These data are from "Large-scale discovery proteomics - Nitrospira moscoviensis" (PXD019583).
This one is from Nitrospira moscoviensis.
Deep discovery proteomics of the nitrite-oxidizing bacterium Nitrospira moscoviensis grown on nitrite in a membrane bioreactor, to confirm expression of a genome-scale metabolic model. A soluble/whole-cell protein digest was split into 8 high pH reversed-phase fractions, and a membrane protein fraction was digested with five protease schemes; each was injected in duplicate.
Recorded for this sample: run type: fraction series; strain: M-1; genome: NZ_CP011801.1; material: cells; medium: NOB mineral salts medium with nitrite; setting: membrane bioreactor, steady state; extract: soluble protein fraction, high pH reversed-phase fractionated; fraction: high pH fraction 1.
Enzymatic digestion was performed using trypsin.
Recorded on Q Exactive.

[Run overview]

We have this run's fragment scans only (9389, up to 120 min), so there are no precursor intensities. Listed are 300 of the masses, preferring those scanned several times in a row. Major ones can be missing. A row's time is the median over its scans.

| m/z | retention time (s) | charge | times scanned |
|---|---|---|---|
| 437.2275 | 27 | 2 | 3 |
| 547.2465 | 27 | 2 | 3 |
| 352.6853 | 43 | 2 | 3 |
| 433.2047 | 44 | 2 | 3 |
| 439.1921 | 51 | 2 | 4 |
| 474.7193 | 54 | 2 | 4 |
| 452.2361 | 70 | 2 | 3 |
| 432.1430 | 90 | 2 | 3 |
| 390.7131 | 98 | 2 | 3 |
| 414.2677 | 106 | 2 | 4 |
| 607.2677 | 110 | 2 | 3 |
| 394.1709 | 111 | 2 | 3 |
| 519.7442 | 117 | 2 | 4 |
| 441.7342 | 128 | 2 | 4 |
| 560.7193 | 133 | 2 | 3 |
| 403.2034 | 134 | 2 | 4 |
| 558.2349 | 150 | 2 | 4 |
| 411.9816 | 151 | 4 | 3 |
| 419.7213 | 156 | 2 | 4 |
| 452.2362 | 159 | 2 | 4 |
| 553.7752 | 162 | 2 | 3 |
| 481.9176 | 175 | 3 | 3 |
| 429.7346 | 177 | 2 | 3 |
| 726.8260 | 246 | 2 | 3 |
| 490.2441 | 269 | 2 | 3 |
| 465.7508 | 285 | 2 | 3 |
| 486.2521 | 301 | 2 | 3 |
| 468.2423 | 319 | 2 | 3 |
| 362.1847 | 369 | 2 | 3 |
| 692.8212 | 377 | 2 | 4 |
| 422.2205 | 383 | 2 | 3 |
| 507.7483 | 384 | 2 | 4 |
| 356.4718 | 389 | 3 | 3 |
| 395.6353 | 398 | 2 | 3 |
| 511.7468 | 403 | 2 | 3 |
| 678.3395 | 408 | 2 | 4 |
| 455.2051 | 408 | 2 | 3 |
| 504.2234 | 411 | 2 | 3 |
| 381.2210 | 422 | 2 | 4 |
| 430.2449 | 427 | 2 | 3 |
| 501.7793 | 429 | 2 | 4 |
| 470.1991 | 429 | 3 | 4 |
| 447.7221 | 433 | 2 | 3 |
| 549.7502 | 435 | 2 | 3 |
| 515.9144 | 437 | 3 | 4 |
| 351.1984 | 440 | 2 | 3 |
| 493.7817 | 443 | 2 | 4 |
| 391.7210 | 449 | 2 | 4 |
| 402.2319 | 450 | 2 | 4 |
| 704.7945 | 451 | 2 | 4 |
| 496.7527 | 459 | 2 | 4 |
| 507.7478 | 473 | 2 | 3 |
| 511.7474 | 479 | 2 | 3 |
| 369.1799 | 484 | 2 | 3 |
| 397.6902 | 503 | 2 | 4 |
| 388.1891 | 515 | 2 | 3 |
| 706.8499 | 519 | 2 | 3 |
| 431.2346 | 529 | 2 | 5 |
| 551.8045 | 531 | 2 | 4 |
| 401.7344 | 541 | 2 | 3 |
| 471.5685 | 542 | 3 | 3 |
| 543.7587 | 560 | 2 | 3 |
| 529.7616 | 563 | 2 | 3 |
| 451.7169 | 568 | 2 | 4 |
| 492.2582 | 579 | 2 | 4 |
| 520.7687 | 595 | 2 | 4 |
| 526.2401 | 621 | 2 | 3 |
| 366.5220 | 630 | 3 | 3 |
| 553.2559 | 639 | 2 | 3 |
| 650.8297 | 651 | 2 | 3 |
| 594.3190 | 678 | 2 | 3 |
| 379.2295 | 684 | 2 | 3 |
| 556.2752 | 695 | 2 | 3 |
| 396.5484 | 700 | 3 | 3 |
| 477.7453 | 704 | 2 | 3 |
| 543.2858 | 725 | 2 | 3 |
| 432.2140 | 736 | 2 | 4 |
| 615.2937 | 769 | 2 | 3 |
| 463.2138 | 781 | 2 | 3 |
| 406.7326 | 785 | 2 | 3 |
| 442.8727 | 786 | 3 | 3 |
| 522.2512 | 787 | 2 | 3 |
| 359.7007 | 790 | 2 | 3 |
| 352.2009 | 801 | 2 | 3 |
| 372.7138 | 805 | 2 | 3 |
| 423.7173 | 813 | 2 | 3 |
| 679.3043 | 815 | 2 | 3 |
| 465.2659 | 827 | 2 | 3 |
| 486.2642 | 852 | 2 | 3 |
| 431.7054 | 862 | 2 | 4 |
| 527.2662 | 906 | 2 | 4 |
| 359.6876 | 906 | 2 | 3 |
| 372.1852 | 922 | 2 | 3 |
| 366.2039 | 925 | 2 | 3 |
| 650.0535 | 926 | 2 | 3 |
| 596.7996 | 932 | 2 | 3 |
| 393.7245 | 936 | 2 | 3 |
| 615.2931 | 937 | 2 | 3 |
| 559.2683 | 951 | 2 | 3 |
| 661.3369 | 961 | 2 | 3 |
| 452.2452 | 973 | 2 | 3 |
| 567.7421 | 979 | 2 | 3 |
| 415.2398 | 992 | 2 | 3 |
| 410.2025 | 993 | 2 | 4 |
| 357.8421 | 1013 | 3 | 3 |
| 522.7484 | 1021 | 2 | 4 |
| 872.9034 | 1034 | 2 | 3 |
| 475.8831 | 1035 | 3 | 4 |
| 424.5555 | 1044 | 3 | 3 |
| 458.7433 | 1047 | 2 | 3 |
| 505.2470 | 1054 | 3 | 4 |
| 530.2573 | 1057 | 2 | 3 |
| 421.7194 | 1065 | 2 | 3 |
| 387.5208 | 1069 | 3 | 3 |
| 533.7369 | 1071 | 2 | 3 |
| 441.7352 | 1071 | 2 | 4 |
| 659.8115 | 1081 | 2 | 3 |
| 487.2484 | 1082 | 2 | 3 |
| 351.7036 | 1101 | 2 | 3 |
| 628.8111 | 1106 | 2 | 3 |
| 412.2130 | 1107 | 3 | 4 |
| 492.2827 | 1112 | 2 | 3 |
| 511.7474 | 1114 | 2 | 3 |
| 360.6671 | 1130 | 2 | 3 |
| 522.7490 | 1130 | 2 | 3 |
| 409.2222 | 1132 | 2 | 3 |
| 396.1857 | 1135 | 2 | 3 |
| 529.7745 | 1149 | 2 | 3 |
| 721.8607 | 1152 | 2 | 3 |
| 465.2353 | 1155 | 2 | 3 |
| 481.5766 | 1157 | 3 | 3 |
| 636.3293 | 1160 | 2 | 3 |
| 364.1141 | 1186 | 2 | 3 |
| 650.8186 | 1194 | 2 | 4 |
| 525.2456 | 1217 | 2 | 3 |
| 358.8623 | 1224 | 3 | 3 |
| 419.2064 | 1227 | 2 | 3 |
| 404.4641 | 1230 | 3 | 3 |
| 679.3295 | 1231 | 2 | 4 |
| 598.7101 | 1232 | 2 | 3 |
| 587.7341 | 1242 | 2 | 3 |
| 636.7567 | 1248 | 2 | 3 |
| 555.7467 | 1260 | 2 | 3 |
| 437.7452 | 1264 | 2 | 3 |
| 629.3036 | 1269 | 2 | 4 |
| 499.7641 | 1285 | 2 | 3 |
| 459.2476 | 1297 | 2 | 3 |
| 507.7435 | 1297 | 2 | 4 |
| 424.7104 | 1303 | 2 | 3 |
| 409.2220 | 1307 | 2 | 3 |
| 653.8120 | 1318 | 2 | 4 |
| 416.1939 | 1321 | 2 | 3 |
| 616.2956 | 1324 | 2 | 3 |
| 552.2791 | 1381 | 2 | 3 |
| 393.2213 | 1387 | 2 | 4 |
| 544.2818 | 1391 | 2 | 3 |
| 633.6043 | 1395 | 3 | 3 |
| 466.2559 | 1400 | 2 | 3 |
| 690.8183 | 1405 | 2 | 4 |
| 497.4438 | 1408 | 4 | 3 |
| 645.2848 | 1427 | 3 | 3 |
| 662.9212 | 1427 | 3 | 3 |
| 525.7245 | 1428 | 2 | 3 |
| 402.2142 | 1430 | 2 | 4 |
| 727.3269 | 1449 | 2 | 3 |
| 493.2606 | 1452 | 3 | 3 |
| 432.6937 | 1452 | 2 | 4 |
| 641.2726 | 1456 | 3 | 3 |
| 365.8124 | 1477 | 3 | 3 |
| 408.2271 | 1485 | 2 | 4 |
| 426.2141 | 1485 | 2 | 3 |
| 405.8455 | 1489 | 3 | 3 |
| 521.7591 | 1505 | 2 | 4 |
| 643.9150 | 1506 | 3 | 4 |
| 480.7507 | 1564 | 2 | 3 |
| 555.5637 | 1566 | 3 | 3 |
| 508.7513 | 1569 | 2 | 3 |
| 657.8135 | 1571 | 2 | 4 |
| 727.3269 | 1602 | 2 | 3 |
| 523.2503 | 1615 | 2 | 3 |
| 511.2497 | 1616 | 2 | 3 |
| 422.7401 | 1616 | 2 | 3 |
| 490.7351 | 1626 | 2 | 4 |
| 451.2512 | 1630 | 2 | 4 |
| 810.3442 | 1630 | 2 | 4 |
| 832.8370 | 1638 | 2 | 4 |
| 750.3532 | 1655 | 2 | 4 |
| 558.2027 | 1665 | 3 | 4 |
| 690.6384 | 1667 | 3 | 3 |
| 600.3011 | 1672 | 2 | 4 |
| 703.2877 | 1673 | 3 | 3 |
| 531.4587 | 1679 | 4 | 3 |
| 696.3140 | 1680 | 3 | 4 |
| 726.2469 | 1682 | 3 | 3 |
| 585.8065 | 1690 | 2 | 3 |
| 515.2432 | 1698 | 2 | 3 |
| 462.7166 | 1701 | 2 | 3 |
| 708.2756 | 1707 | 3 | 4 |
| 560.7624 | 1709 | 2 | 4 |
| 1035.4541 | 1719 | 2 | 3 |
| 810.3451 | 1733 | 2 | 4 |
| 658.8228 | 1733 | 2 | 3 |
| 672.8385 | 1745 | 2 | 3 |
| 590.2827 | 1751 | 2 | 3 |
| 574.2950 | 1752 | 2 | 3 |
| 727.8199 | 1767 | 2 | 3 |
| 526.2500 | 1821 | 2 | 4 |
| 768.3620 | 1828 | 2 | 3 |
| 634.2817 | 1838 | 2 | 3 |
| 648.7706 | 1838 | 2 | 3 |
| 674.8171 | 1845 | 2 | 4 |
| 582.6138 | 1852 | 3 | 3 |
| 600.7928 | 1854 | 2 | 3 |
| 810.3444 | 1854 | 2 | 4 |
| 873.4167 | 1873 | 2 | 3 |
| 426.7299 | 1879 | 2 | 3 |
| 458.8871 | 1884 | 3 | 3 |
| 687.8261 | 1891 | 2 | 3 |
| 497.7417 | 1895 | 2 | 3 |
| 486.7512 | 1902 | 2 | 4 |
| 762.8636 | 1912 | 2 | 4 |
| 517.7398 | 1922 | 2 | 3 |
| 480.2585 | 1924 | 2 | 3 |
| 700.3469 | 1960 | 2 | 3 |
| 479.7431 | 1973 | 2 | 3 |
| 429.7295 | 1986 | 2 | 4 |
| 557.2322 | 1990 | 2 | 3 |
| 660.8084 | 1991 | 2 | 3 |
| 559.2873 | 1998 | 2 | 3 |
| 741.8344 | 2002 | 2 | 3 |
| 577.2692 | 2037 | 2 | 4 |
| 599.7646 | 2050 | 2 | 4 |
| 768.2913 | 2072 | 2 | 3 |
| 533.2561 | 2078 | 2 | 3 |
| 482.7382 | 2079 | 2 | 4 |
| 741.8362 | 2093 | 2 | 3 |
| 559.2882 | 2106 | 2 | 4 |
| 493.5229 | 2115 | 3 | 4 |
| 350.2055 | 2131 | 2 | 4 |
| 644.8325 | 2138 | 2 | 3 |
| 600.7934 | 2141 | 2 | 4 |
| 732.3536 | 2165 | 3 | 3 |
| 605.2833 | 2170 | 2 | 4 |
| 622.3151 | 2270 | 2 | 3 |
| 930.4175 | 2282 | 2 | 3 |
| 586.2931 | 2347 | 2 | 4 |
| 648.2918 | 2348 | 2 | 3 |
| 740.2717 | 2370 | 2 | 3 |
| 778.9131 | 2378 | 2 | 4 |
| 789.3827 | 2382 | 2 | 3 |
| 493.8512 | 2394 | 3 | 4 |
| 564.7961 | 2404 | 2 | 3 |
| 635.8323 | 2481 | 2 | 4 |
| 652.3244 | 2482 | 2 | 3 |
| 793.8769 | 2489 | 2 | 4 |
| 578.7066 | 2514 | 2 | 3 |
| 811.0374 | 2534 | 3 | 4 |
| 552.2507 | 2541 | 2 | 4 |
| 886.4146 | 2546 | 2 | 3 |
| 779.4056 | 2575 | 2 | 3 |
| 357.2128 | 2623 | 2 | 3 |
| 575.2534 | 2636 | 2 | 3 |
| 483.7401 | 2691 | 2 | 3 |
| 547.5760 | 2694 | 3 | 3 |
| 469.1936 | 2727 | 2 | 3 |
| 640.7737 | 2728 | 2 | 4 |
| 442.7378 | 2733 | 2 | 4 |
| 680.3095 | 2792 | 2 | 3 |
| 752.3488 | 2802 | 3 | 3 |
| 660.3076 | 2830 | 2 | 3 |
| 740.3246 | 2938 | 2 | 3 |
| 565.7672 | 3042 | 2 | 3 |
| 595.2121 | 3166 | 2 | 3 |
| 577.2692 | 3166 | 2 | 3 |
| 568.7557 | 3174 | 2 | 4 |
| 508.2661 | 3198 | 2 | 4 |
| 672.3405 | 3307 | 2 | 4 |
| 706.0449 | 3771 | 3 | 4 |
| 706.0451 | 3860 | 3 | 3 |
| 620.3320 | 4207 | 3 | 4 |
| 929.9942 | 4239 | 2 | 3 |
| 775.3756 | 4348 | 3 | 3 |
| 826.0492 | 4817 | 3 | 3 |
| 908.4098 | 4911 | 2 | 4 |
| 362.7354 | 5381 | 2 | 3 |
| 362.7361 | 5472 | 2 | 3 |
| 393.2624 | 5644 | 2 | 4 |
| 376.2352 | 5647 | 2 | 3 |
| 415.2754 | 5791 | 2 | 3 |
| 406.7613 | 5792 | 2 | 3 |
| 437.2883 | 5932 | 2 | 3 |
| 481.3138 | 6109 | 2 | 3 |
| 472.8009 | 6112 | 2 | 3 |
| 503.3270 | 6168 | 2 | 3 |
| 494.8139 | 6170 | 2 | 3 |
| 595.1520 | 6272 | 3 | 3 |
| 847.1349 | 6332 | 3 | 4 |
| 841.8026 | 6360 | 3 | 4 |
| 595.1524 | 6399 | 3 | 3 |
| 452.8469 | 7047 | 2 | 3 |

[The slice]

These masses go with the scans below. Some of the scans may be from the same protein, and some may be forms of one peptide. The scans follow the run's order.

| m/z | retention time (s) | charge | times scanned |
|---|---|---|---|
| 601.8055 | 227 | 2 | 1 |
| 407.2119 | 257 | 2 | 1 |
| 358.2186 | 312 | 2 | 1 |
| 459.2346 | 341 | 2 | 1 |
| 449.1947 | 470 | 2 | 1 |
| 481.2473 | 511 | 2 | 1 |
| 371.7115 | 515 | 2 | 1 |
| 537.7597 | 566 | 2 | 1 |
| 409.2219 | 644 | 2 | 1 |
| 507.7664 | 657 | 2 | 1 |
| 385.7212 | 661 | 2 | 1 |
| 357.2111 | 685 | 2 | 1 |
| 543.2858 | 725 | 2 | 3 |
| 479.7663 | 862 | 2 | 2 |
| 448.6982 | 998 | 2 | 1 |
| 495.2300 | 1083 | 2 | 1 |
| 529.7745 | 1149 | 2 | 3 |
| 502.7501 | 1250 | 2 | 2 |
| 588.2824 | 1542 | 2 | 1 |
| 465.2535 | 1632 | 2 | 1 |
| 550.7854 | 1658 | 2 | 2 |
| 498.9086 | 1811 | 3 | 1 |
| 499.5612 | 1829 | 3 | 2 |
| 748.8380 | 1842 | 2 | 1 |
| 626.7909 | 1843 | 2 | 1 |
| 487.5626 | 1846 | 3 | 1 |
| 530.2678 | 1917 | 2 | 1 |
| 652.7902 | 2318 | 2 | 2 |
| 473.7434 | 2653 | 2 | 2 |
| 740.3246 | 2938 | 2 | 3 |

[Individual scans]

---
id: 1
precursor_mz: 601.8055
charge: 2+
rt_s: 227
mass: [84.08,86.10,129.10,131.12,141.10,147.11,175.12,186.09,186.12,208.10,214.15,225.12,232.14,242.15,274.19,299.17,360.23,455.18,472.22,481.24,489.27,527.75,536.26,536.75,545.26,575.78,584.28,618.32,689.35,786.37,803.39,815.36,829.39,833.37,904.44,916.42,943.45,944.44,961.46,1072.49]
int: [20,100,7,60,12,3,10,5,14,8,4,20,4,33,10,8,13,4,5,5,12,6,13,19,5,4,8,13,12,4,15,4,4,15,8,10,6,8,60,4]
ID: LQGTNAEEGRK
Confidence in the match: near certain
Protein: Succinate--CoA ligase [ADP-forming] subunit beta (sucC, A0A0K2G945)
Ion assignments:
* 147.11 = y1 +K
* 360.23 = y3 +GR
* 489.27 = y4 +E
* 618.32 = y5 +E
* 689.35 = y6 +A
* 803.39 = y7 +N
* 904.44 = y8 +T
* 961.46 = y9 +G
* 481.24 = y9²⁺
* 545.26 = y10²⁺ +Q
* 242.15 = b2 +LQ
* 299.17 = b3 +G
* 129.10 = y1-H2O
* 786.37 = y7-NH3
* 943.45 = y9-H2O
* 944.44 = y9-NH3
* 1072.49 = y10-NH3
* 536.26 = y10-H2O²⁺
* 536.75 = y10-NH3²⁺
* 225.12 = b2-NH3
* 214.15 = a2
* 186.09 = internal QG
* 84.08 = imm(K-NH3)
* 86.10 = imm(L/I)

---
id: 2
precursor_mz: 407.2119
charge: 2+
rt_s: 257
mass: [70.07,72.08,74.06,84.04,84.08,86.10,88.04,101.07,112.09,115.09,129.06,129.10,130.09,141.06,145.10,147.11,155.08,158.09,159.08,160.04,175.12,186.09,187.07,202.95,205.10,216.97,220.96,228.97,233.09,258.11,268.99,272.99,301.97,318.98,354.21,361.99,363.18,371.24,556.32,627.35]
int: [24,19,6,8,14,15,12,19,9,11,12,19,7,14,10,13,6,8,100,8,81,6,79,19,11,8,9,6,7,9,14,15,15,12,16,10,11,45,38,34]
ID: DAAGQPVR
Confidence in the match: very likely
Protein: histidine kinase (NITMOv2_0173, A0A0K2G6N9)
Ion assignments:
* 175.12 = y1 +R
* 371.24 = y3 +PV
* 556.32 = y5 +GQ
* 627.35 = y6 +A
* 187.07 = b2 +DA
* 258.11 = b3 +A
* 158.09 = y1-NH3
* 354.21 = y3-NH3
* 88.04 = a1
* 159.08 = a2
* 129.06 = internal AG
* 186.09 = internal GQ
* 70.07 = imm(P)
* 72.08 = imm(V)
* 84.04 = imm(Q-NH3)
* 101.07 = imm(Q)
* 112.09 = imm(R-NH3)

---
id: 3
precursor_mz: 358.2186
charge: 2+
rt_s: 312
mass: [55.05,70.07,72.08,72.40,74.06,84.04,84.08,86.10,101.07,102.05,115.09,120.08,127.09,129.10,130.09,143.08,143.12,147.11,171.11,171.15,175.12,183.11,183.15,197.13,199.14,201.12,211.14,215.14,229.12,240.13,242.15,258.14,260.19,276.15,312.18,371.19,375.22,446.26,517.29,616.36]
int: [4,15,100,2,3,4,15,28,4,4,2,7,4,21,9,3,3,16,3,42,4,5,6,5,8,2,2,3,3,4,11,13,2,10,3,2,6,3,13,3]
ID: VVAAVEK
Confidence in the match: near certain
Protein: histidine kinase (NITMOv2_0173, A0A0K2G6N9)
Ion assignments:
* 147.11 = y1 +K
* 276.15 = y2 +E
* 375.22 = y3 +V
* 446.26 = y4 +A
* 517.29 = y5 +A
* 616.36 = y6 +V
* 199.14 = b2 +VV
* 129.10 = y1-H2O
* 130.09 = y1-NH3
* 258.14 = y2-H2O
* 171.15 = a2
* 115.09 = internal AA-CO
* 143.08 = internal AA
* 143.12 = internal VA-CO
* 171.11 = internal VA
* 201.12 = internal VE-CO
* 229.12 = internal VE
* 242.15 = internal VAA
* 371.19 = internal AAVE
* 72.08 = imm(V)
* 84.04 = imm(E-H2O)
* 84.08 = imm(K-NH3)
* 102.05 = imm(E)

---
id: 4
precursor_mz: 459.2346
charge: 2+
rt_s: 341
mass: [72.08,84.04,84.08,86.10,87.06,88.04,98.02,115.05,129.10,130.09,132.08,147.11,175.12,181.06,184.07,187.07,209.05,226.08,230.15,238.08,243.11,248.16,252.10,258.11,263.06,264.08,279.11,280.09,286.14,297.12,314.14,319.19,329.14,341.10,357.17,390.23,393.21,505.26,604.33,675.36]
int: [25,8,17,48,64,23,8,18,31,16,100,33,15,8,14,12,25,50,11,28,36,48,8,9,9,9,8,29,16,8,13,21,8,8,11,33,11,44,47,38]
ID: NQAVDAATK
Confidence in the match: near certain
Protein: HEAT repeat domain-containing protein (NITMOv2_4500, A0A0K2GJ22)
Ion assignments:
* 147.11 = y1 +K
* 248.16 = y2 +T
* 319.19 = y3 +A
* 390.23 = y4 +A
* 505.26 = y5 +D
* 604.33 = y6 +V
* 675.36 = y7 +A
* 243.11 = b2 +NQ
* 314.14 = b3 +A
* 129.10 = y1-H2O
* 130.09 = y1-NH3
* 230.15 = y2-H2O
* 393.21 = y8-H2O²⁺
* 226.08 = b2-NH3
* 297.12 = b3-NH3
* 87.06 = a1
* 187.07 = internal DA
* 258.11 = internal DAA
* 286.14 = internal AVD
* 357.17 = internal AVDA
* 72.08 = imm(V)
* 84.04 = imm(Q-NH3)
* 84.08 = imm(K-NH3)
* 88.04 = imm(D)

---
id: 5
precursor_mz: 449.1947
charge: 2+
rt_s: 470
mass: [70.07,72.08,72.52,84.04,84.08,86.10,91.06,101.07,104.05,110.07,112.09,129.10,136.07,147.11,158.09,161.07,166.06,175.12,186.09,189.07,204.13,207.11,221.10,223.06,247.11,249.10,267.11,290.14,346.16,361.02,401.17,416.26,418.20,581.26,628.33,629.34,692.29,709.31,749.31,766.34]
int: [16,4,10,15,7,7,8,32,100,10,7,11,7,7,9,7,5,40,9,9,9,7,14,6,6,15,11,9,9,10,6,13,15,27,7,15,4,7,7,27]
ID: MGQYQDR
Confidence in the match: near certain
Protein: Methionine--tRNA ligase (metG, A0A0K2GGT8)
Ion assignments:
* 175.12 = y1 +R
* 290.14 = y2 +D
* 418.20 = y3 +Q
* 581.26 = y4 +Y
* 709.31 = y5 +Q
* 766.34 = y6 +G
* 189.07 = b2 +MG
* 158.09 = y1-NH3
* 401.17 = y3-NH3
* 692.29 = y5-NH3
* 346.16 = y5-H2O²⁺
* 749.31 = y6-NH3
* 161.07 = a2
* 186.09 = internal GQ
* 84.04 = imm(Q-NH3)
* 101.07 = imm(Q)
* 104.05 = imm(M)
* 112.09 = imm(R-NH3)
* 136.07 = imm(Y)

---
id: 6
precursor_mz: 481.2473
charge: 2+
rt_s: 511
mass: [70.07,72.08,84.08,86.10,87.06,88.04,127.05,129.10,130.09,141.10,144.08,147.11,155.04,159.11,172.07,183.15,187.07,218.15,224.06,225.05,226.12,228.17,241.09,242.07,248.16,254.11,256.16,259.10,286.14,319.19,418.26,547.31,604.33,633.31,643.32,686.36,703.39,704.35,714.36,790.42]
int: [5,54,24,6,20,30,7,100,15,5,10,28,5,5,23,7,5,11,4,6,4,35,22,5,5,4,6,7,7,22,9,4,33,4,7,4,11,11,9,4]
ID: NGSVGEVTAK
Confidence in the match: near certain
Protein: Lipoprotein (NITMOv2_1176, A0A0K2GAH5)
Ion assignments:
* 147.11 = y1 +K
* 218.15 = y2 +A
* 319.19 = y3 +T
* 418.26 = y4 +V
* 547.31 = y5 +E
* 604.33 = y6 +G
* 703.39 = y7 +V
* 790.42 = y8 +S
* 172.07 = b2 +NG
* 259.10 = b3 +S
* 129.10 = y1-H2O
* 130.09 = y1-NH3
* 155.04 = b2-NH3
* 241.09 = b3-H2O
* 242.07 = b3-NH3
* 87.06 = a1
* 144.08 = a2
* 187.07 = internal GE
* 286.14 = internal VGE
* 72.08 = imm(V)
* 84.08 = imm(K-NH3)

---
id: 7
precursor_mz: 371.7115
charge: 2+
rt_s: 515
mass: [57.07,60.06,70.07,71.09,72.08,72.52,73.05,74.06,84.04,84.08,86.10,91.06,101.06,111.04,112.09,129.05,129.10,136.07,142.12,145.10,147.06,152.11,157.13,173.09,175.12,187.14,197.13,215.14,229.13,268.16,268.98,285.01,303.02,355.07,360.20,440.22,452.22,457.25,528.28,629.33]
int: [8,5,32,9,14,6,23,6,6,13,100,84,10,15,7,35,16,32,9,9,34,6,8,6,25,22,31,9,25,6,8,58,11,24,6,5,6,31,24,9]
ID: LTAPANR
Confidence in the match: near certain
Protein: Putative ATPase, AAA family (NITMOv2_0800, A0A0K2G8G9)
Ion assignments:
* 175.12 = y1 +R
* 360.20 = y3 +AN
* 457.25 = y4 +P
* 229.13 = y4²⁺
* 528.28 = y5 +A
* 629.33 = y6 +T
* 215.14 = b2 +LT
* 440.22 = y4-NH3
* 197.13 = b2-H2O
* 268.16 = b3-H2O
* 187.14 = a2
* 145.10 = internal TA-CO
* 173.09 = internal TA
* 70.07 = imm(P)
* 74.06 = imm(T)
* 86.10 = imm(L/I)
* 112.09 = imm(R-NH3)

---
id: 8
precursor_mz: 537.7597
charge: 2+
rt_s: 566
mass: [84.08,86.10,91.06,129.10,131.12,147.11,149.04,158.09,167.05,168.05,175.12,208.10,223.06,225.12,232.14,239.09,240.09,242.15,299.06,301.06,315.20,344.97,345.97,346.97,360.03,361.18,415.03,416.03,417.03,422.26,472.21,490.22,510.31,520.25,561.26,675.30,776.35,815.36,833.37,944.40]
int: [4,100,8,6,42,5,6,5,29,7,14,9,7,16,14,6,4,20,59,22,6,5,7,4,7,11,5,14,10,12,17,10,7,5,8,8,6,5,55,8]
Against scan 1, the neutral mass is about 128.09 Da lighter. The peaks in common include scan 1's b2. Shifted by that mass: that scan's y3 to 232.14 (y2 here), y4 to 361.18 (y3 here), y5 to 490.22 (y4 here), y6 to 561.26 (y5 here), y7 to 675.30 (y6 here).
ID: LQGTNAEEGR
Confidence in the match: near certain
Protein: Succinate--CoA ligase [ADP-forming] subunit beta (sucC, A0A0K2G945)
Ion assignments:
* 175.12 = y1 +R
* 232.14 = y2 +G
* 361.18 = y3 +E
* 490.22 = y4 +E
* 561.26 = y5 +A
* 675.30 = y6 +N
* 776.35 = y7 +T
* 833.37 = y8 +G
* 242.15 = b2 +LQ
* 158.09 = y1-NH3
* 472.21 = y4-H2O
* 815.36 = y8-H2O
* 944.40 = y9-NH3
* 225.12 = b2-NH3
* 86.10 = imm(L/I)

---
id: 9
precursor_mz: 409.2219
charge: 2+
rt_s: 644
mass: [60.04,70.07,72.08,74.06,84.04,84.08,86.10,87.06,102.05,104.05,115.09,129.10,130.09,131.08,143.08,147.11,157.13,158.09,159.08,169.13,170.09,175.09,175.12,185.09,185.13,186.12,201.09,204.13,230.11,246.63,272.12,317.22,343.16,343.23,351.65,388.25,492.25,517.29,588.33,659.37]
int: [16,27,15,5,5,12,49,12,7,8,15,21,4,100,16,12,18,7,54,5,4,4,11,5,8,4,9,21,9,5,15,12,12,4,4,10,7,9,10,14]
ID: SAAAEALGK
Confidence in the match: near certain
Protein: HEAT repeat domain-containing protein (NITMOv2_4500, A0A0K2GJ22)
Ion assignments:
* 147.11 = y1 +K
* 204.13 = y2 +G
* 317.22 = y3 +L
* 388.25 = y4 +A
* 517.29 = y5 +E
* 588.33 = y6 +A
* 659.37 = y7 +A
* 159.08 = b2 +SA
* 230.11 = b3 +A
* 129.10 = y1-H2O
* 130.09 = y1-NH3
* 186.12 = y2-H2O
* 60.04 = a1
* 131.08 = a2
* 115.09 = internal AA-CO
* 143.08 = internal AA
* 157.13 = internal AL-CO
* 185.13 = internal AL
* 201.09 = internal AE
* 272.12 = internal AAE
* 343.16 = internal AAAE
* 84.04 = imm(E-H2O)
* 84.08 = imm(K-NH3)
* 86.10 = imm(L/I)
* 102.05 = imm(E)

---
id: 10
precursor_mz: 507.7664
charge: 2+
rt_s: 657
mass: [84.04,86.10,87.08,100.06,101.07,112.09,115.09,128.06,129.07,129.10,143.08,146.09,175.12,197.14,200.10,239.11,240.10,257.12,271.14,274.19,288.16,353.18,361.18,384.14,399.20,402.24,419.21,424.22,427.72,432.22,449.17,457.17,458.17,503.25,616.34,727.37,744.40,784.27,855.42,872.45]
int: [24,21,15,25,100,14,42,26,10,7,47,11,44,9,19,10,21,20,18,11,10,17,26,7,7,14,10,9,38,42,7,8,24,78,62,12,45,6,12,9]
ID: AAQQLAAGER
Confidence in the match: near certain
Protein: histidine kinase (NITMOv2_0714, A0A0K2G890)
Ion assignments:
* 175.12 = y1 +R
* 361.18 = y3 +GE
* 432.22 = y4 +A
* 503.25 = y5 +A
* 616.34 = y6 +L
* 744.40 = y7 +Q
* 872.45 = y8 +Q
* 143.08 = b2 +AA
* 271.14 = b3 +Q
* 399.20 = b4 +Q
* 727.37 = y7-NH3
* 855.42 = y8-NH3
* 427.72 = y8-H2O²⁺
* 115.09 = a2
* 129.07 = internal AG
* 200.10 = internal AQ
* 257.12 = internal QQ
* 84.04 = imm(E-H2O)
* 86.10 = imm(L/I)
* 101.07 = imm(Q)
* 112.09 = imm(R-NH3)

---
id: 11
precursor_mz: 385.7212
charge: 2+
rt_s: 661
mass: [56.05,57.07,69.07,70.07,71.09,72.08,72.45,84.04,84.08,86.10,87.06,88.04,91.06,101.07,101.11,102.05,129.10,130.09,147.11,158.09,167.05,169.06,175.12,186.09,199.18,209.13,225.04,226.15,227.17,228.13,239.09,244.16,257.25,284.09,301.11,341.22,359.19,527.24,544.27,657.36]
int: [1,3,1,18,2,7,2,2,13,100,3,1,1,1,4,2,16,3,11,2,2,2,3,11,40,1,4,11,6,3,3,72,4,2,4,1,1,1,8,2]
ID: LINADPK
Confidence in the match: near certain
Protein: Cysteine desulfurase IscS (iscS, A0A0K2GIC1)
Ion assignments:
* 147.11 = y1 +K
* 244.16 = y2 +P
* 359.19 = y3 +D
* 544.27 = y5 +NA
* 657.36 = y6 +I
* 227.17 = b2 +LI
* 341.22 = b3 +N
* 129.10 = y1-H2O
* 130.09 = y1-NH3
* 226.15 = y2-H2O
* 527.24 = y5-NH3
* 199.18 = a2
* 158.09 = internal NA-CO
* 186.09 = internal NA
* 228.13 = internal IN
* 301.11 = internal NAD
* 70.07 = imm(P)
* 84.08 = imm(K-NH3)
* 86.10 = imm(L/I)
* 87.06 = imm(N)
* 88.04 = imm(D)
* 101.11 = imm(K)

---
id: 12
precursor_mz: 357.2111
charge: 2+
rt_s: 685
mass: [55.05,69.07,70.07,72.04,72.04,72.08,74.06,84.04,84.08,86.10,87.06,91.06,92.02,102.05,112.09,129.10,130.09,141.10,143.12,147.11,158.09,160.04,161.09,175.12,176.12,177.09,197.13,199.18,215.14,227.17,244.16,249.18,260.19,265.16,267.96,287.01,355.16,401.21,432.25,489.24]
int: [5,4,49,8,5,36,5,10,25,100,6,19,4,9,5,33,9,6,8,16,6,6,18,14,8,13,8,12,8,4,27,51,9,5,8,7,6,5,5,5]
ID: VPAADLK
Confidence in the match: likely
Protein: Putative ATPase, AAA family (NITMOv2_0800, A0A0K2G8G9), if the peptide is right
Ion assignments:
* 147.11 = y1 +K
* 260.19 = y2 +L
* 197.13 = b2 +VP
* 129.10 = y1-H2O
* 130.09 = y1-NH3
* 355.16 = internal PAAD
* 70.07 = imm(P)
* 72.08 = imm(V)
* 84.08 = imm(K-NH3)
* 86.10 = imm(L/I)

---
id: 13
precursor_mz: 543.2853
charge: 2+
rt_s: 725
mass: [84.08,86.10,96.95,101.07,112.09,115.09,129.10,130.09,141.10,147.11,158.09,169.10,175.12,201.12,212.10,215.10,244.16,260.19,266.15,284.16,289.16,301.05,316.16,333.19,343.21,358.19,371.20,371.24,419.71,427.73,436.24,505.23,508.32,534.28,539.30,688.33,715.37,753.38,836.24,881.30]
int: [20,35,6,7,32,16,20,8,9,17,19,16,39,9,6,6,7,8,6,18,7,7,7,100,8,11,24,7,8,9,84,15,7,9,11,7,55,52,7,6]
ID: VDRPLGDTGR
Confidence in the match: near certain
Protein: HEAT repeat domain-containing protein (NITMOv2_4500, A0A0K2GJ22)
Ion assignments:
* 175.12 = y1 +R
* 333.19 = y3 +TG
* 505.23 = y5 +GD
* 715.37 = y7 +PL
* 358.19 = y7²⁺
* 436.24 = y8²⁺ +R
* 215.10 = b2 +VD
* 371.20 = b3 +R
* 753.38 = b7
* 158.09 = y1-NH3
* 316.16 = y3-NH3
* 343.21 = a3
* 534.28 = precursor-H2O²⁺
* 86.10 = imm(L/I)
* 112.09 = imm(R-NH3)

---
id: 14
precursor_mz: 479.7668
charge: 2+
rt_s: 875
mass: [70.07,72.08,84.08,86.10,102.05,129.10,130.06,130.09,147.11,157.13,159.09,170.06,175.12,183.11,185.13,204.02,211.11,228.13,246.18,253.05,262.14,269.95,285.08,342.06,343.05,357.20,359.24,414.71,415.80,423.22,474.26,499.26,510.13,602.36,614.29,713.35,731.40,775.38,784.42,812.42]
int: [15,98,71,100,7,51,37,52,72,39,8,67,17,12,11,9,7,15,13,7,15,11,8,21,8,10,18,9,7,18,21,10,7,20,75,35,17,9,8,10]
ID: DRVQDVVK
Confidence in the match: very likely
Protein: Putative Peptidase U62, TldE-like (NITMOv2_4830, A0A0K2GJR6)
Ion assignments:
* 147.11 = y1 +K
* 246.18 = y2 +V
* 499.26 = b4
* 614.29 = b5 +D
* 713.35 = b6 +V
* 812.42 = b7 +V
* 129.10 = y1-H2O
* 130.09 = y1-NH3
* 72.08 = imm(V)
* 84.08 = imm(K-NH3)

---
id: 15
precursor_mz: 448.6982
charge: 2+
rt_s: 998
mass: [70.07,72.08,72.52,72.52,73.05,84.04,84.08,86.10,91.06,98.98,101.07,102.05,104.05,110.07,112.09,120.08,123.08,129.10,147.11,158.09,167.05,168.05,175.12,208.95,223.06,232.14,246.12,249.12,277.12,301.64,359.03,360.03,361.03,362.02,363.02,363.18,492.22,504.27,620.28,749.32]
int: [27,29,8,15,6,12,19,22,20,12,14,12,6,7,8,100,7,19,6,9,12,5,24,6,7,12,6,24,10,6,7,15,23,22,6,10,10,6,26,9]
ID: FEQEMGR
Confidence in the match: near certain
Protein: Putative ATPase, AAA family (NITMOv2_0800, A0A0K2G8G9)
Ion assignments:
* 175.12 = y1 +R
* 232.14 = y2 +G
* 363.18 = y3 +M
* 492.22 = y4 +E
* 620.28 = y5 +Q
* 749.32 = y6 +E
* 277.12 = b2 +FE
* 158.09 = y1-NH3
* 301.64 = y5-H2O²⁺
* 249.12 = a2
* 84.04 = imm(E-H2O)
* 101.07 = imm(Q)
* 102.05 = imm(E)
* 104.05 = imm(M)
* 112.09 = imm(R-NH3)
* 120.08 = imm(F)

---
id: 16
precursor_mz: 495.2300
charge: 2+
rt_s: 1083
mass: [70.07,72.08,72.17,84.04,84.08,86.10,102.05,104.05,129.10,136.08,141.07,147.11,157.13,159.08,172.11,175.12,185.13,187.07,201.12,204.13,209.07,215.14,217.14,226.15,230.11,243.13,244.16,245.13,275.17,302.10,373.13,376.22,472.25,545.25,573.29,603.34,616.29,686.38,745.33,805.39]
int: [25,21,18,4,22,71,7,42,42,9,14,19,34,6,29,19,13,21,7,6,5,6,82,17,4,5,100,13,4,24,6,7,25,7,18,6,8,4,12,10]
ID: MLEAGEDPK
Confidence in the match: near certain
Protein: Replication-associated recombination protein A (NITMOv2_4058, A0A0K2GIL3)
Ion assignments:
* 147.11 = y1 +K
* 244.16 = y2 +P
* 545.25 = y5 +GED
* 616.29 = y6 +A
* 745.33 = y7 +E
* 245.13 = b2 +ML
* 129.10 = y1-H2O
* 226.15 = y2-H2O
* 217.14 = a2
* 215.14 = internal LE-CO
* 243.13 = internal LE
* 373.13 = internal AGED
* 70.07 = imm(P)
* 84.04 = imm(E-H2O)
* 84.08 = imm(K-NH3)
* 86.10 = imm(L/I)
* 102.05 = imm(E)
* 104.05 = imm(M)
Further peaks fit a co-eluting peptide: ADDLTPAER, charge 2, m/z 494.24; its peaks: y1 175.12, b2 187.07, b3 302.10, y4 472.25, y5 573.29, y6 686.38

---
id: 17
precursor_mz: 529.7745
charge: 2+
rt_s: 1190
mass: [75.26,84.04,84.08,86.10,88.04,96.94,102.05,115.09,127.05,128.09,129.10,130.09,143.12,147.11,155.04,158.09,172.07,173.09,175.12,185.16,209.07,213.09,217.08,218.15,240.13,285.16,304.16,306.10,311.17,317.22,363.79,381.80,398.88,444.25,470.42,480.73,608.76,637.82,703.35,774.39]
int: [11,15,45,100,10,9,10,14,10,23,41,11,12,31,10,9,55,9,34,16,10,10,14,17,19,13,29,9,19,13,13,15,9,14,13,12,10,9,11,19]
ID: GNLAEEGAVAK
Confidence in the match: near certain
Protein: Dihydroxy-acid dehydratase (ilvD, A0A0K2GEK7)
Ion assignments:
* 147.11 = y1 +K
* 218.15 = y2 +A
* 317.22 = y3 +V
* 703.35 = y7
* 774.39 = y8 +A
* 172.07 = b2 +GN
* 285.16 = b3 +L
* 129.10 = y1-H2O
* 130.09 = y1-NH3
* 155.04 = b2-NH3
* 84.04 = imm(E-H2O)
* 84.08 = imm(K-NH3)
* 86.10 = imm(L/I)
* 102.05 = imm(E)

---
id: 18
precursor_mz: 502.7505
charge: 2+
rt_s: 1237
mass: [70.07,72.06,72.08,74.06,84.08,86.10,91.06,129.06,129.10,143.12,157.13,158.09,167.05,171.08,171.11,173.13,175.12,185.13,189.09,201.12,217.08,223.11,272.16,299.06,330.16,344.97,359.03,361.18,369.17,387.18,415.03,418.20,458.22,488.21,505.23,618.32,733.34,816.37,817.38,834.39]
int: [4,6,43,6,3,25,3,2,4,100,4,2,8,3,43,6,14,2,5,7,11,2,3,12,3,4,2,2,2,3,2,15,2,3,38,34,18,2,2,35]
ID: AVTDLSGGER
Confidence in the match: near certain
Protein: Hemin import ATP-binding protein HmuV (hmuV, A0A0K2GBK2)
Ion assignments:
* 175.12 = y1 +R
* 361.18 = y3 +GE
* 418.20 = y4 +G
* 505.23 = y5 +S
* 618.32 = y6 +L
* 733.34 = y7 +D
* 834.39 = y8 +T
* 171.11 = b2 +AV
* 272.16 = b3 +T
* 387.18 = b4 +D
* 158.09 = y1-NH3
* 488.21 = y5-NH3
* 458.22 = y9-H2O²⁺
* 369.17 = b4-H2O
* 143.12 = a2
* 173.13 = internal VT-CO
* 189.09 = internal TD-CO
* 201.12 = internal VT
* 217.08 = internal TD
* 330.16 = internal TDL
* 72.08 = imm(V)
* 74.06 = imm(T)
* 86.10 = imm(L/I)

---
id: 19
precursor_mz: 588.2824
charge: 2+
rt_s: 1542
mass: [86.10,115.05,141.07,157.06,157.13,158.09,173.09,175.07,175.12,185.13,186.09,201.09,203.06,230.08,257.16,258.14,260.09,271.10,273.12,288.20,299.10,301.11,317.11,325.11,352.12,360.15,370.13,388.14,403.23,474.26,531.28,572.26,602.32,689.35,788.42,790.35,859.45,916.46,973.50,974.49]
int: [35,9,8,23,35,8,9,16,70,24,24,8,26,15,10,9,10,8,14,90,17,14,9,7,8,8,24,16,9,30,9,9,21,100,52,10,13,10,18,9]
ID: SDGGAVSAQDLR
Confidence in the match: near certain
Protein: DNA 3'-5' helicase (NITMOv2_2264, A0A0K2GCJ6)
Ion assignments:
* 175.12 = y1 +R
* 288.20 = y2 +L
* 403.23 = y3 +D
* 531.28 = y4 +Q
* 602.32 = y5 +A
* 689.35 = y6 +S
* 788.42 = y7 +V
* 859.45 = y8 +A
* 973.50 = y10 +GG
* 203.06 = b2 +SD
* 260.09 = b3 +G
* 317.11 = b4 +G
* 388.14 = b5 +A
* 158.09 = y1-NH3
* 299.10 = b4-H2O
* 370.13 = b5-H2O
* 175.07 = a2
* 360.15 = a5
* 115.05 = internal GG
* 186.09 = internal GGA
* 230.08 = internal DGG
* 258.14 = internal AVS
* 301.11 = internal DGGA
* 86.10 = imm(L/I)

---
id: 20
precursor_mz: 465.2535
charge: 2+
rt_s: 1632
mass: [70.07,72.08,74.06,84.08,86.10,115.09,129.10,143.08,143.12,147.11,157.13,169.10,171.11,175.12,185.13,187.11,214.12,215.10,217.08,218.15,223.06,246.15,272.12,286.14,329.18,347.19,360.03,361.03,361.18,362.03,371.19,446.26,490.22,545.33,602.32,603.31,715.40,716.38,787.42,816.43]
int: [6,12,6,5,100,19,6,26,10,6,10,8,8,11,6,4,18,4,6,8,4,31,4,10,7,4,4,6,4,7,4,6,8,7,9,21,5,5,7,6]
ID: AAALLEDAR
Confidence in the match: near certain
Protein: 3-methyl-2-oxobutanoate hydroxymethyltransferase (panB, A0A0K2G807)
Ion assignments:
* 175.12 = y1 +R
* 246.15 = y2 +A
* 361.18 = y3 +D
* 490.22 = y4 +E
* 603.31 = y5 +L
* 787.42 = y7 +AL
* 143.08 = b2 +AA
* 214.12 = b3 +A
* 115.09 = a2
* 157.13 = internal AL-CO
* 185.13 = internal AL
* 86.10 = imm(L/I)
Further peaks fit a co-eluting peptide: LGDVVVEAK, charge 2, m/z 465.27; its peaks: y1 147.11, b2 171.11, y2 218.15, b3 286.14, y3 347.19, y4 446.26, y5 545.33

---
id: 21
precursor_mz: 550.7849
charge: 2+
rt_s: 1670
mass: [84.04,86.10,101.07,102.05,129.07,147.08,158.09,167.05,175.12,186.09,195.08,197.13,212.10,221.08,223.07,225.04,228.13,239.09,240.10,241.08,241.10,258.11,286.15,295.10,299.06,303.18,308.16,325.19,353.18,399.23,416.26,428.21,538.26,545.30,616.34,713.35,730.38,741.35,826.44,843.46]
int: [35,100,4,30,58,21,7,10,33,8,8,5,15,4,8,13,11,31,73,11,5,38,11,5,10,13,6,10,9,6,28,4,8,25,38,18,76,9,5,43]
ID: EQINAELQR
Confidence in the match: near certain
Protein: Protein QmcA (NITMOv2_0375, A0A0K2G754)
Ion assignments:
* 175.12 = y1 +R
* 303.18 = y2 +Q
* 416.26 = y3 +L
* 545.30 = y4 +E
* 616.34 = y5 +A
* 730.38 = y6 +N
* 843.46 = y7 +I
* 258.11 = b2 +EQ
* 158.09 = y1-NH3
* 286.15 = y2-NH3
* 399.23 = y3-NH3
* 713.35 = y6-NH3
* 826.44 = y7-NH3
* 240.10 = b2-H2O
* 241.08 = b2-NH3
* 353.18 = b3-H2O
* 538.26 = b5-H2O
* 102.05 = a1
* 186.09 = internal NA
* 228.13 = internal IN
* 428.21 = internal INAE
* 84.04 = imm(E-H2O)
* 86.10 = imm(L/I)
* 101.07 = imm(Q)

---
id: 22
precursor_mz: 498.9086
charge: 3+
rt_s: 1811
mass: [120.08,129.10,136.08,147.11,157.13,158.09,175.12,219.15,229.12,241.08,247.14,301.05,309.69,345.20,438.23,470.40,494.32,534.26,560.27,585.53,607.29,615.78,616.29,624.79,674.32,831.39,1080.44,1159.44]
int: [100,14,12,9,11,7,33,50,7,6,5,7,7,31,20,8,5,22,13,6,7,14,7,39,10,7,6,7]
ID: FVEEDADAVSTRR
Confidence in the match: near certain
Protein: histidine kinase (NITMOv2_0173, A0A0K2G6N9)
Ion assignments:
* 175.12 = y1 +R
* 309.69 = y5²⁺
* 345.20 = y6²⁺ +A
* 438.23 = y8²⁺ +AD
* 560.27 = y10²⁺ +ED
* 624.79 = y11²⁺ +E
* 674.32 = y12²⁺ +V
* 247.14 = b2 +FV
* 158.09 = y1-NH3
* 615.78 = y11-H2O²⁺
* 219.15 = a2
* 229.12 = internal VE
* 120.08 = imm(F)

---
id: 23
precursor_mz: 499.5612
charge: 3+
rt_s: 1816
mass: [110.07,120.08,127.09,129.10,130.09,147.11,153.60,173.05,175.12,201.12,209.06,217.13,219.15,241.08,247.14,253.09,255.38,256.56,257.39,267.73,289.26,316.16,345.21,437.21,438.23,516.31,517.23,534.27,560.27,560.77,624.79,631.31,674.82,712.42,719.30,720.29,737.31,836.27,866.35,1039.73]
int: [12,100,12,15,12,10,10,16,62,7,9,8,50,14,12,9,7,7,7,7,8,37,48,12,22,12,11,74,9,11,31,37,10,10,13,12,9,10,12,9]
ID: QLHDGGEEPPFDR
Confidence in the match: very likely
Protein: Protein TolQ (tolQ, A0A0K2GHI7)
Ion assignments:
* 175.12 = y1 +R
* 437.21 = y3 +FD
* 534.27 = y4 +P
* 631.31 = y5 +P
* 316.16 = y5²⁺
* 737.31 = b7
* 866.35 = b8 +E
* 517.23 = y4-NH3
* 719.30 = b7-H2O
* 720.29 = b7-NH3
* 173.05 = internal DG
* 253.09 = internal HD
* 110.07 = imm(H)
* 120.08 = imm(F)

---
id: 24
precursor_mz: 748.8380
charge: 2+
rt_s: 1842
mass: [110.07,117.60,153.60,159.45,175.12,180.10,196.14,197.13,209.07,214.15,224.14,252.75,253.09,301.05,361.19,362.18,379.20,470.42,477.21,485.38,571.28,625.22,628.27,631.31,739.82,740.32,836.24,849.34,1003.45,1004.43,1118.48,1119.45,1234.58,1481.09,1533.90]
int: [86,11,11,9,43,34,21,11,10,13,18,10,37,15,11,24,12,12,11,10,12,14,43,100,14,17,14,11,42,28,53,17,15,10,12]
ID: QLHDGGEEPPFDR
Confidence in the match: very likely
Protein: Protein TolQ (tolQ, A0A0K2GHI7)
Ion assignments:
* 175.12 = y1 +R
* 631.31 = y5
* 1003.45 = y9
* 1118.48 = y10 +D
* 628.27 = y11²⁺ +H
* 379.20 = b3 +QLH
* 224.14 = b2-H2O
* 361.19 = b3-H2O
* 362.18 = b3-NH3
* 477.21 = b4-NH3
* 849.34 = b8-NH3
* 214.15 = a2
* 739.82 = precursor-H2O²⁺
* 740.32 = precursor-NH3²⁺
* 253.09 = internal HD
* 110.07 = imm(H)

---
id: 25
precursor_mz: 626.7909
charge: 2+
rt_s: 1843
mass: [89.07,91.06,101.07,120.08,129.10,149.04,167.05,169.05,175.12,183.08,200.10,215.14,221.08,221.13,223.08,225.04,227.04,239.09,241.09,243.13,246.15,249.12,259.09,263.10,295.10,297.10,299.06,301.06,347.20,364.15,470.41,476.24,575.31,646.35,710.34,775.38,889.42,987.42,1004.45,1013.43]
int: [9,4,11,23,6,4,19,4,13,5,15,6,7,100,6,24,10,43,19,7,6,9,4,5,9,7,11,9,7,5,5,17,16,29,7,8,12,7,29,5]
ID: TFDNEAVETAR
Confidence in the match: near certain
Protein: Putative Helicase (NITMOv2_3343, A0A0K2GFK9)
Ion assignments:
* 175.12 = y1 +R
* 246.15 = y2 +A
* 347.20 = y3 +T
* 476.24 = y4 +E
* 575.31 = y5 +V
* 646.35 = y6 +A
* 775.38 = y7 +E
* 889.42 = y8 +N
* 1004.45 = y9 +D
* 249.12 = b2 +TF
* 364.15 = b3 +D
* 987.42 = y9-NH3
* 221.13 = a2
* 263.10 = internal FD
* 120.08 = imm(F)

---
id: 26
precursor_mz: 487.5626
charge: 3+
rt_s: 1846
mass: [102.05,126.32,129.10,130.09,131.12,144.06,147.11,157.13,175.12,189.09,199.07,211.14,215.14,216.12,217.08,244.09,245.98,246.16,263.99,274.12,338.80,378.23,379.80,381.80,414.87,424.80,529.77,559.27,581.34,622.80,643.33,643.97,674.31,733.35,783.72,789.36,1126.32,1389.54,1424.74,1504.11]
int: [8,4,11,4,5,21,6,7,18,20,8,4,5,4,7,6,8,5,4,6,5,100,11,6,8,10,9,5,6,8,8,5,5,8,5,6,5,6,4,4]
ID: DTGEGMDPEVVRR
Confidence in the match: likely
Protein: histidine kinase (NITMOv2_0173, A0A0K2G6N9), if the peptide is right
Ion assignments:
* 175.12 = y1 +R
* 378.23 = y6²⁺
* 529.77 = y9²⁺ +GMD
* 622.80 = y11²⁺ +GE
* 217.08 = b2 +DT
* 199.07 = b2-H2O
* 189.09 = a2
* 244.09 = internal GEG
* 581.34 = internal PEVVR
* 102.05 = imm(E)

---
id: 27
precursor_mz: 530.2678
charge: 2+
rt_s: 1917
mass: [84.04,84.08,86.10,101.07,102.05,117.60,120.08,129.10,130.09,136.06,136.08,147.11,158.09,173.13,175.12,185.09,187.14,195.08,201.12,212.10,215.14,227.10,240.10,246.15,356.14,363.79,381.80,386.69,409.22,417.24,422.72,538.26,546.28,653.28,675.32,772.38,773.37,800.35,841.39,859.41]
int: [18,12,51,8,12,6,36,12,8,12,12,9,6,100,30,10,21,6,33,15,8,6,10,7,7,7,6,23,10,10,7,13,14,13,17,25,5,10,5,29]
ID: SISPEEIER
Confidence in the match: near certain
Protein: Agmatinase 1 (speB, A0A0K2GIH9)
Ion assignments:
* 175.12 = y1 +R
* 417.24 = y3 +IE
* 546.28 = y4 +E
* 675.32 = y5 +E
* 772.38 = y6 +P
* 386.69 = y6²⁺
* 859.41 = y7 +S
* 201.12 = b2 +SI
* 158.09 = y1-NH3
* 841.39 = y7-H2O
* 173.13 = a2
* 185.09 = internal SP
* 227.10 = internal PE
* 356.14 = internal PEE
* 84.04 = imm(E-H2O)
* 86.10 = imm(L/I)
* 102.05 = imm(E)

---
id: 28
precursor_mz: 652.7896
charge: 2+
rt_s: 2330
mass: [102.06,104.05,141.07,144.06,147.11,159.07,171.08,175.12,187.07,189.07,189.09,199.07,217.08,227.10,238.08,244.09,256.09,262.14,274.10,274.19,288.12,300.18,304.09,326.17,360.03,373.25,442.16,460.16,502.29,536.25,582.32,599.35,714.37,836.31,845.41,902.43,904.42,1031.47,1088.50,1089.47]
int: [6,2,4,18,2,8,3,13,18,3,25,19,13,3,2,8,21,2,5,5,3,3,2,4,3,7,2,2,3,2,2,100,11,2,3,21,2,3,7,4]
ID: DTGEGMDPEVVR
Confidence in the match: near certain
Protein: histidine kinase (NITMOv2_0173, A0A0K2G6N9)
Ion assignments:
* 175.12 = y1 +R
* 274.19 = y2 +V
* 373.25 = y3 +V
* 502.29 = y4 +E
* 599.35 = y5 +P
* 714.37 = y6 +D
* 845.41 = y7 +M
* 902.43 = y8 +G
* 1031.47 = y9 +E
* 1088.50 = y10 +G
* 217.08 = b2 +DT
* 274.10 = b3 +G
* 460.16 = b5 +EG
* 582.32 = y5-NH3
* 199.07 = b2-H2O
* 256.09 = b3-H2O
* 442.16 = b5-H2O
* 189.09 = a2
* 141.07 = internal TG-H2O
* 159.07 = internal TG
* 187.07 = internal GE
* 189.07 = internal GM
* 227.10 = internal PE
* 244.09 = internal GEG
* 288.12 = internal TGE
* 304.09 = internal GMD
* 326.17 = internal PEV
* 102.06 = imm(E)
* 104.05 = imm(M)

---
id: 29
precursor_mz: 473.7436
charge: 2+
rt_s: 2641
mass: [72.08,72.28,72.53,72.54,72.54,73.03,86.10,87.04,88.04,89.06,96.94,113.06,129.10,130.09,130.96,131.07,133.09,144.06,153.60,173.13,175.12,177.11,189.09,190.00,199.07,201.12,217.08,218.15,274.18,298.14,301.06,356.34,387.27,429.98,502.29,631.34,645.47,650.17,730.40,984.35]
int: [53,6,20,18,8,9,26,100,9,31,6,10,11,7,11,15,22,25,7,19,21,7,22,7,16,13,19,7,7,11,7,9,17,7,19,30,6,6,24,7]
ID: DTVEDLVR
Confidence in the match: near certain
Protein: Formyltetrahydrofolate deformylase (purU, A0A0K2G6V3)
Ion assignments:
* 175.12 = y1 +R
* 274.18 = y2 +V
* 387.27 = y3 +L
* 502.29 = y4 +D
* 631.34 = y5 +E
* 730.40 = y6 +V
* 217.08 = b2 +DT
* 199.07 = b2-H2O
* 298.14 = b3-H2O
* 88.04 = a1
* 189.09 = a2
* 173.13 = internal TV-CO
* 201.12 = internal TV
* 72.08 = imm(V)
* 86.10 = imm(L/I)

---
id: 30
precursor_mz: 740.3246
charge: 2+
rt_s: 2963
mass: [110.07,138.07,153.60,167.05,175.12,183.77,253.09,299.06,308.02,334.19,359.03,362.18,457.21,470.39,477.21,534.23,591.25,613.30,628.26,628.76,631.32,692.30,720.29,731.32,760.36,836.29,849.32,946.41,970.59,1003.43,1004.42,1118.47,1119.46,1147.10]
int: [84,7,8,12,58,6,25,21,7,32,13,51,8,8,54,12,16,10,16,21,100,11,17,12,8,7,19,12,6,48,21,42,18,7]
Relative to scan 24, this peptide measures about 17.03 Da lighter. Shared peaks include scan 24's y1, y5, y9, y10 and y11²⁺. Shifted by that mass: scan 24's b3 to 362.18.
ID: (-17.03)-QLHDGGEEPPFDR
Confidence in the match: near certain
Protein: Protein TolQ (tolQ, A0A0K2GHI7)
Ion assignments:
* 175.12 = y1 +R
* 631.32 = y5
* 760.36 = y6 +E
* 946.41 = y8 +GE
* 1003.43 = y9 +G
* 1118.47 = y10 +D
* 628.26 = y11²⁺ +H
* 362.18 = b3 +(-17.03)-QLH
* 477.21 = b4 +D
* 534.23 = b5 +G
* 591.25 = b6 +G
* 720.29 = b7 +E
* 849.32 = b8 +E
* 613.30 = y5-H2O
* 334.19 = a3
* 692.30 = a7
* 731.32 = precursor-H2O²⁺
* 253.09 = internal HD
* 457.21 = internal PPFD
* 110.07 = imm(H)
* 628.76 = y11²⁺ M+1

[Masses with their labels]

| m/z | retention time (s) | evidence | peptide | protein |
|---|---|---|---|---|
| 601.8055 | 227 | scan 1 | LQGTNAEEGRK | sucC |
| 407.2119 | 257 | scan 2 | DAAGQPVR | histidine kinase (A0A0K2G6N9) |
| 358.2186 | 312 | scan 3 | VVAAVEK | histidine kinase (A0A0K2G6N9) |
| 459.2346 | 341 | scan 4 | NQAVDAATK | HEAT repeat domain-containing protein (A0A0K2GJ22) |
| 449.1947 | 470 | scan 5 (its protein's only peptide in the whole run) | MGQYQDR | metG (rests on one peptide) |
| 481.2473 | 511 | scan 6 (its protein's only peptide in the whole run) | NGSVGEVTAK | Lipoprotein (A0A0K2GAH5) (rests on one peptide) |
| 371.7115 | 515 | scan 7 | LTAPANR | Putative ATPase, AAA family (A0A0K2G8G9) |
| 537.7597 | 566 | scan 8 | LQGTNAEEGR | sucC |
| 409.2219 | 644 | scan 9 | SAAAEALGK | HEAT repeat domain-containing protein (A0A0K2GJ22) |
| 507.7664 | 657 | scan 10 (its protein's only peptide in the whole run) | AAQQLAAGER | histidine kinase (A0A0K2G890) (rests on one peptide) |
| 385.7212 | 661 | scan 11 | LINADPK | iscS |
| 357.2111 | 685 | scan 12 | VPAADLK (uncertain) | Putative ATPase, AAA family (A0A0K2G8G9), if the peptide is right |
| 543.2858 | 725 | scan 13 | VDRPLGDTGR | HEAT repeat domain-containing protein (A0A0K2GJ22) |
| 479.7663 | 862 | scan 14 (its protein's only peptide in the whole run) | DRVQDVVK | Putative Peptidase U62, TldE-like (A0A0K2GJR6) (rests on one peptide) |
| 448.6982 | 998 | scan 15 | FEQEMGR | Putative ATPase, AAA family (A0A0K2G8G9) |
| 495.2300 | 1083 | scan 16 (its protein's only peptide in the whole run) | MLEAGEDPK | Replication-associated recombination protein A (A0A0K2GIL3) (rests on one peptide) |
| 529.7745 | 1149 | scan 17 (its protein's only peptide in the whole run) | GNLAEEGAVAK | ilvD (rests on one peptide) |
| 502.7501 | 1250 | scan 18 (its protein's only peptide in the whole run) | AVTDLSGGER | hmuV (rests on one peptide) |
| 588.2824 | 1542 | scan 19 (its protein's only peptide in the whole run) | SDGGAVSAQDLR | DNA 3'-5' helicase (A0A0K2GCJ6) (rests on one peptide) |
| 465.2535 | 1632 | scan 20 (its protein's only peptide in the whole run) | AAALLEDAR | panB (rests on one peptide) |
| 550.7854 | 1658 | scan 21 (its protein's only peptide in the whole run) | EQINAELQR | Protein QmcA (A0A0K2G754) (rests on one peptide) |
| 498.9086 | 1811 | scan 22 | FVEEDADAVSTRR | histidine kinase (A0A0K2G6N9) |
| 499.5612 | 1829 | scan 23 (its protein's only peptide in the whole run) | QLHDGGEEPPFDR | tolQ (rests on one peptide) |
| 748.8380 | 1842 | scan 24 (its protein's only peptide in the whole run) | QLHDGGEEPPFDR | tolQ (rests on one peptide) |
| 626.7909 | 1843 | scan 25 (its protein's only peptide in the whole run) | TFDNEAVETAR | Putative Helicase (A0A0K2GFK9) (rests on one peptide) |
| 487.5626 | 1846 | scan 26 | DTGEGMDPEVVRR (uncertain) | histidine kinase (A0A0K2G6N9), if the peptide is right |
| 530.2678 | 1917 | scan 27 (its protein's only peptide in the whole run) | SISPEEIER | speB (rests on one peptide) |
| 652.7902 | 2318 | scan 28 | DTGEGMDPEVVR | histidine kinase (A0A0K2G6N9) |
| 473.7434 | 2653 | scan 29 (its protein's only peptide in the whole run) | DTVEDLVR | purU (rests on one peptide) |
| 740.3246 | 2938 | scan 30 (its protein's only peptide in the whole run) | (-17.03)-QLHDGGEEPPFDR | tolQ (rests on one peptide) |

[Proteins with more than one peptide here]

- Scans 1 and 8: 2 peptides of Succinate--CoA ligase [ADP-forming] subunit beta (sucC, A0A0K2G945). These scans cover residues 352-362 of its 392 residues.
- Scans 2, 3, 22 and 28: 4 peptides of histidine kinase (NITMOv2_0173, A0A0K2G6N9). These scans cover residues 227-233, 266-273, 725-736 and 944-956 of its 956 residues. Scan 26 may belong here too.
- Scans 4, 9 and 13: 3 peptides of HEAT repeat domain-containing protein (NITMOv2_4500, A0A0K2GJ22). These scans cover residues 83-91, 144-152 and 434-443 of its 454 residues.
- Scans 7 and 15: 2 peptides of Putative ATPase, AAA family (NITMOv2_0800, A0A0K2G8G9). These scans cover residues 83-89 and 164-170 of its 582 residues. Scan 12 may belong here too.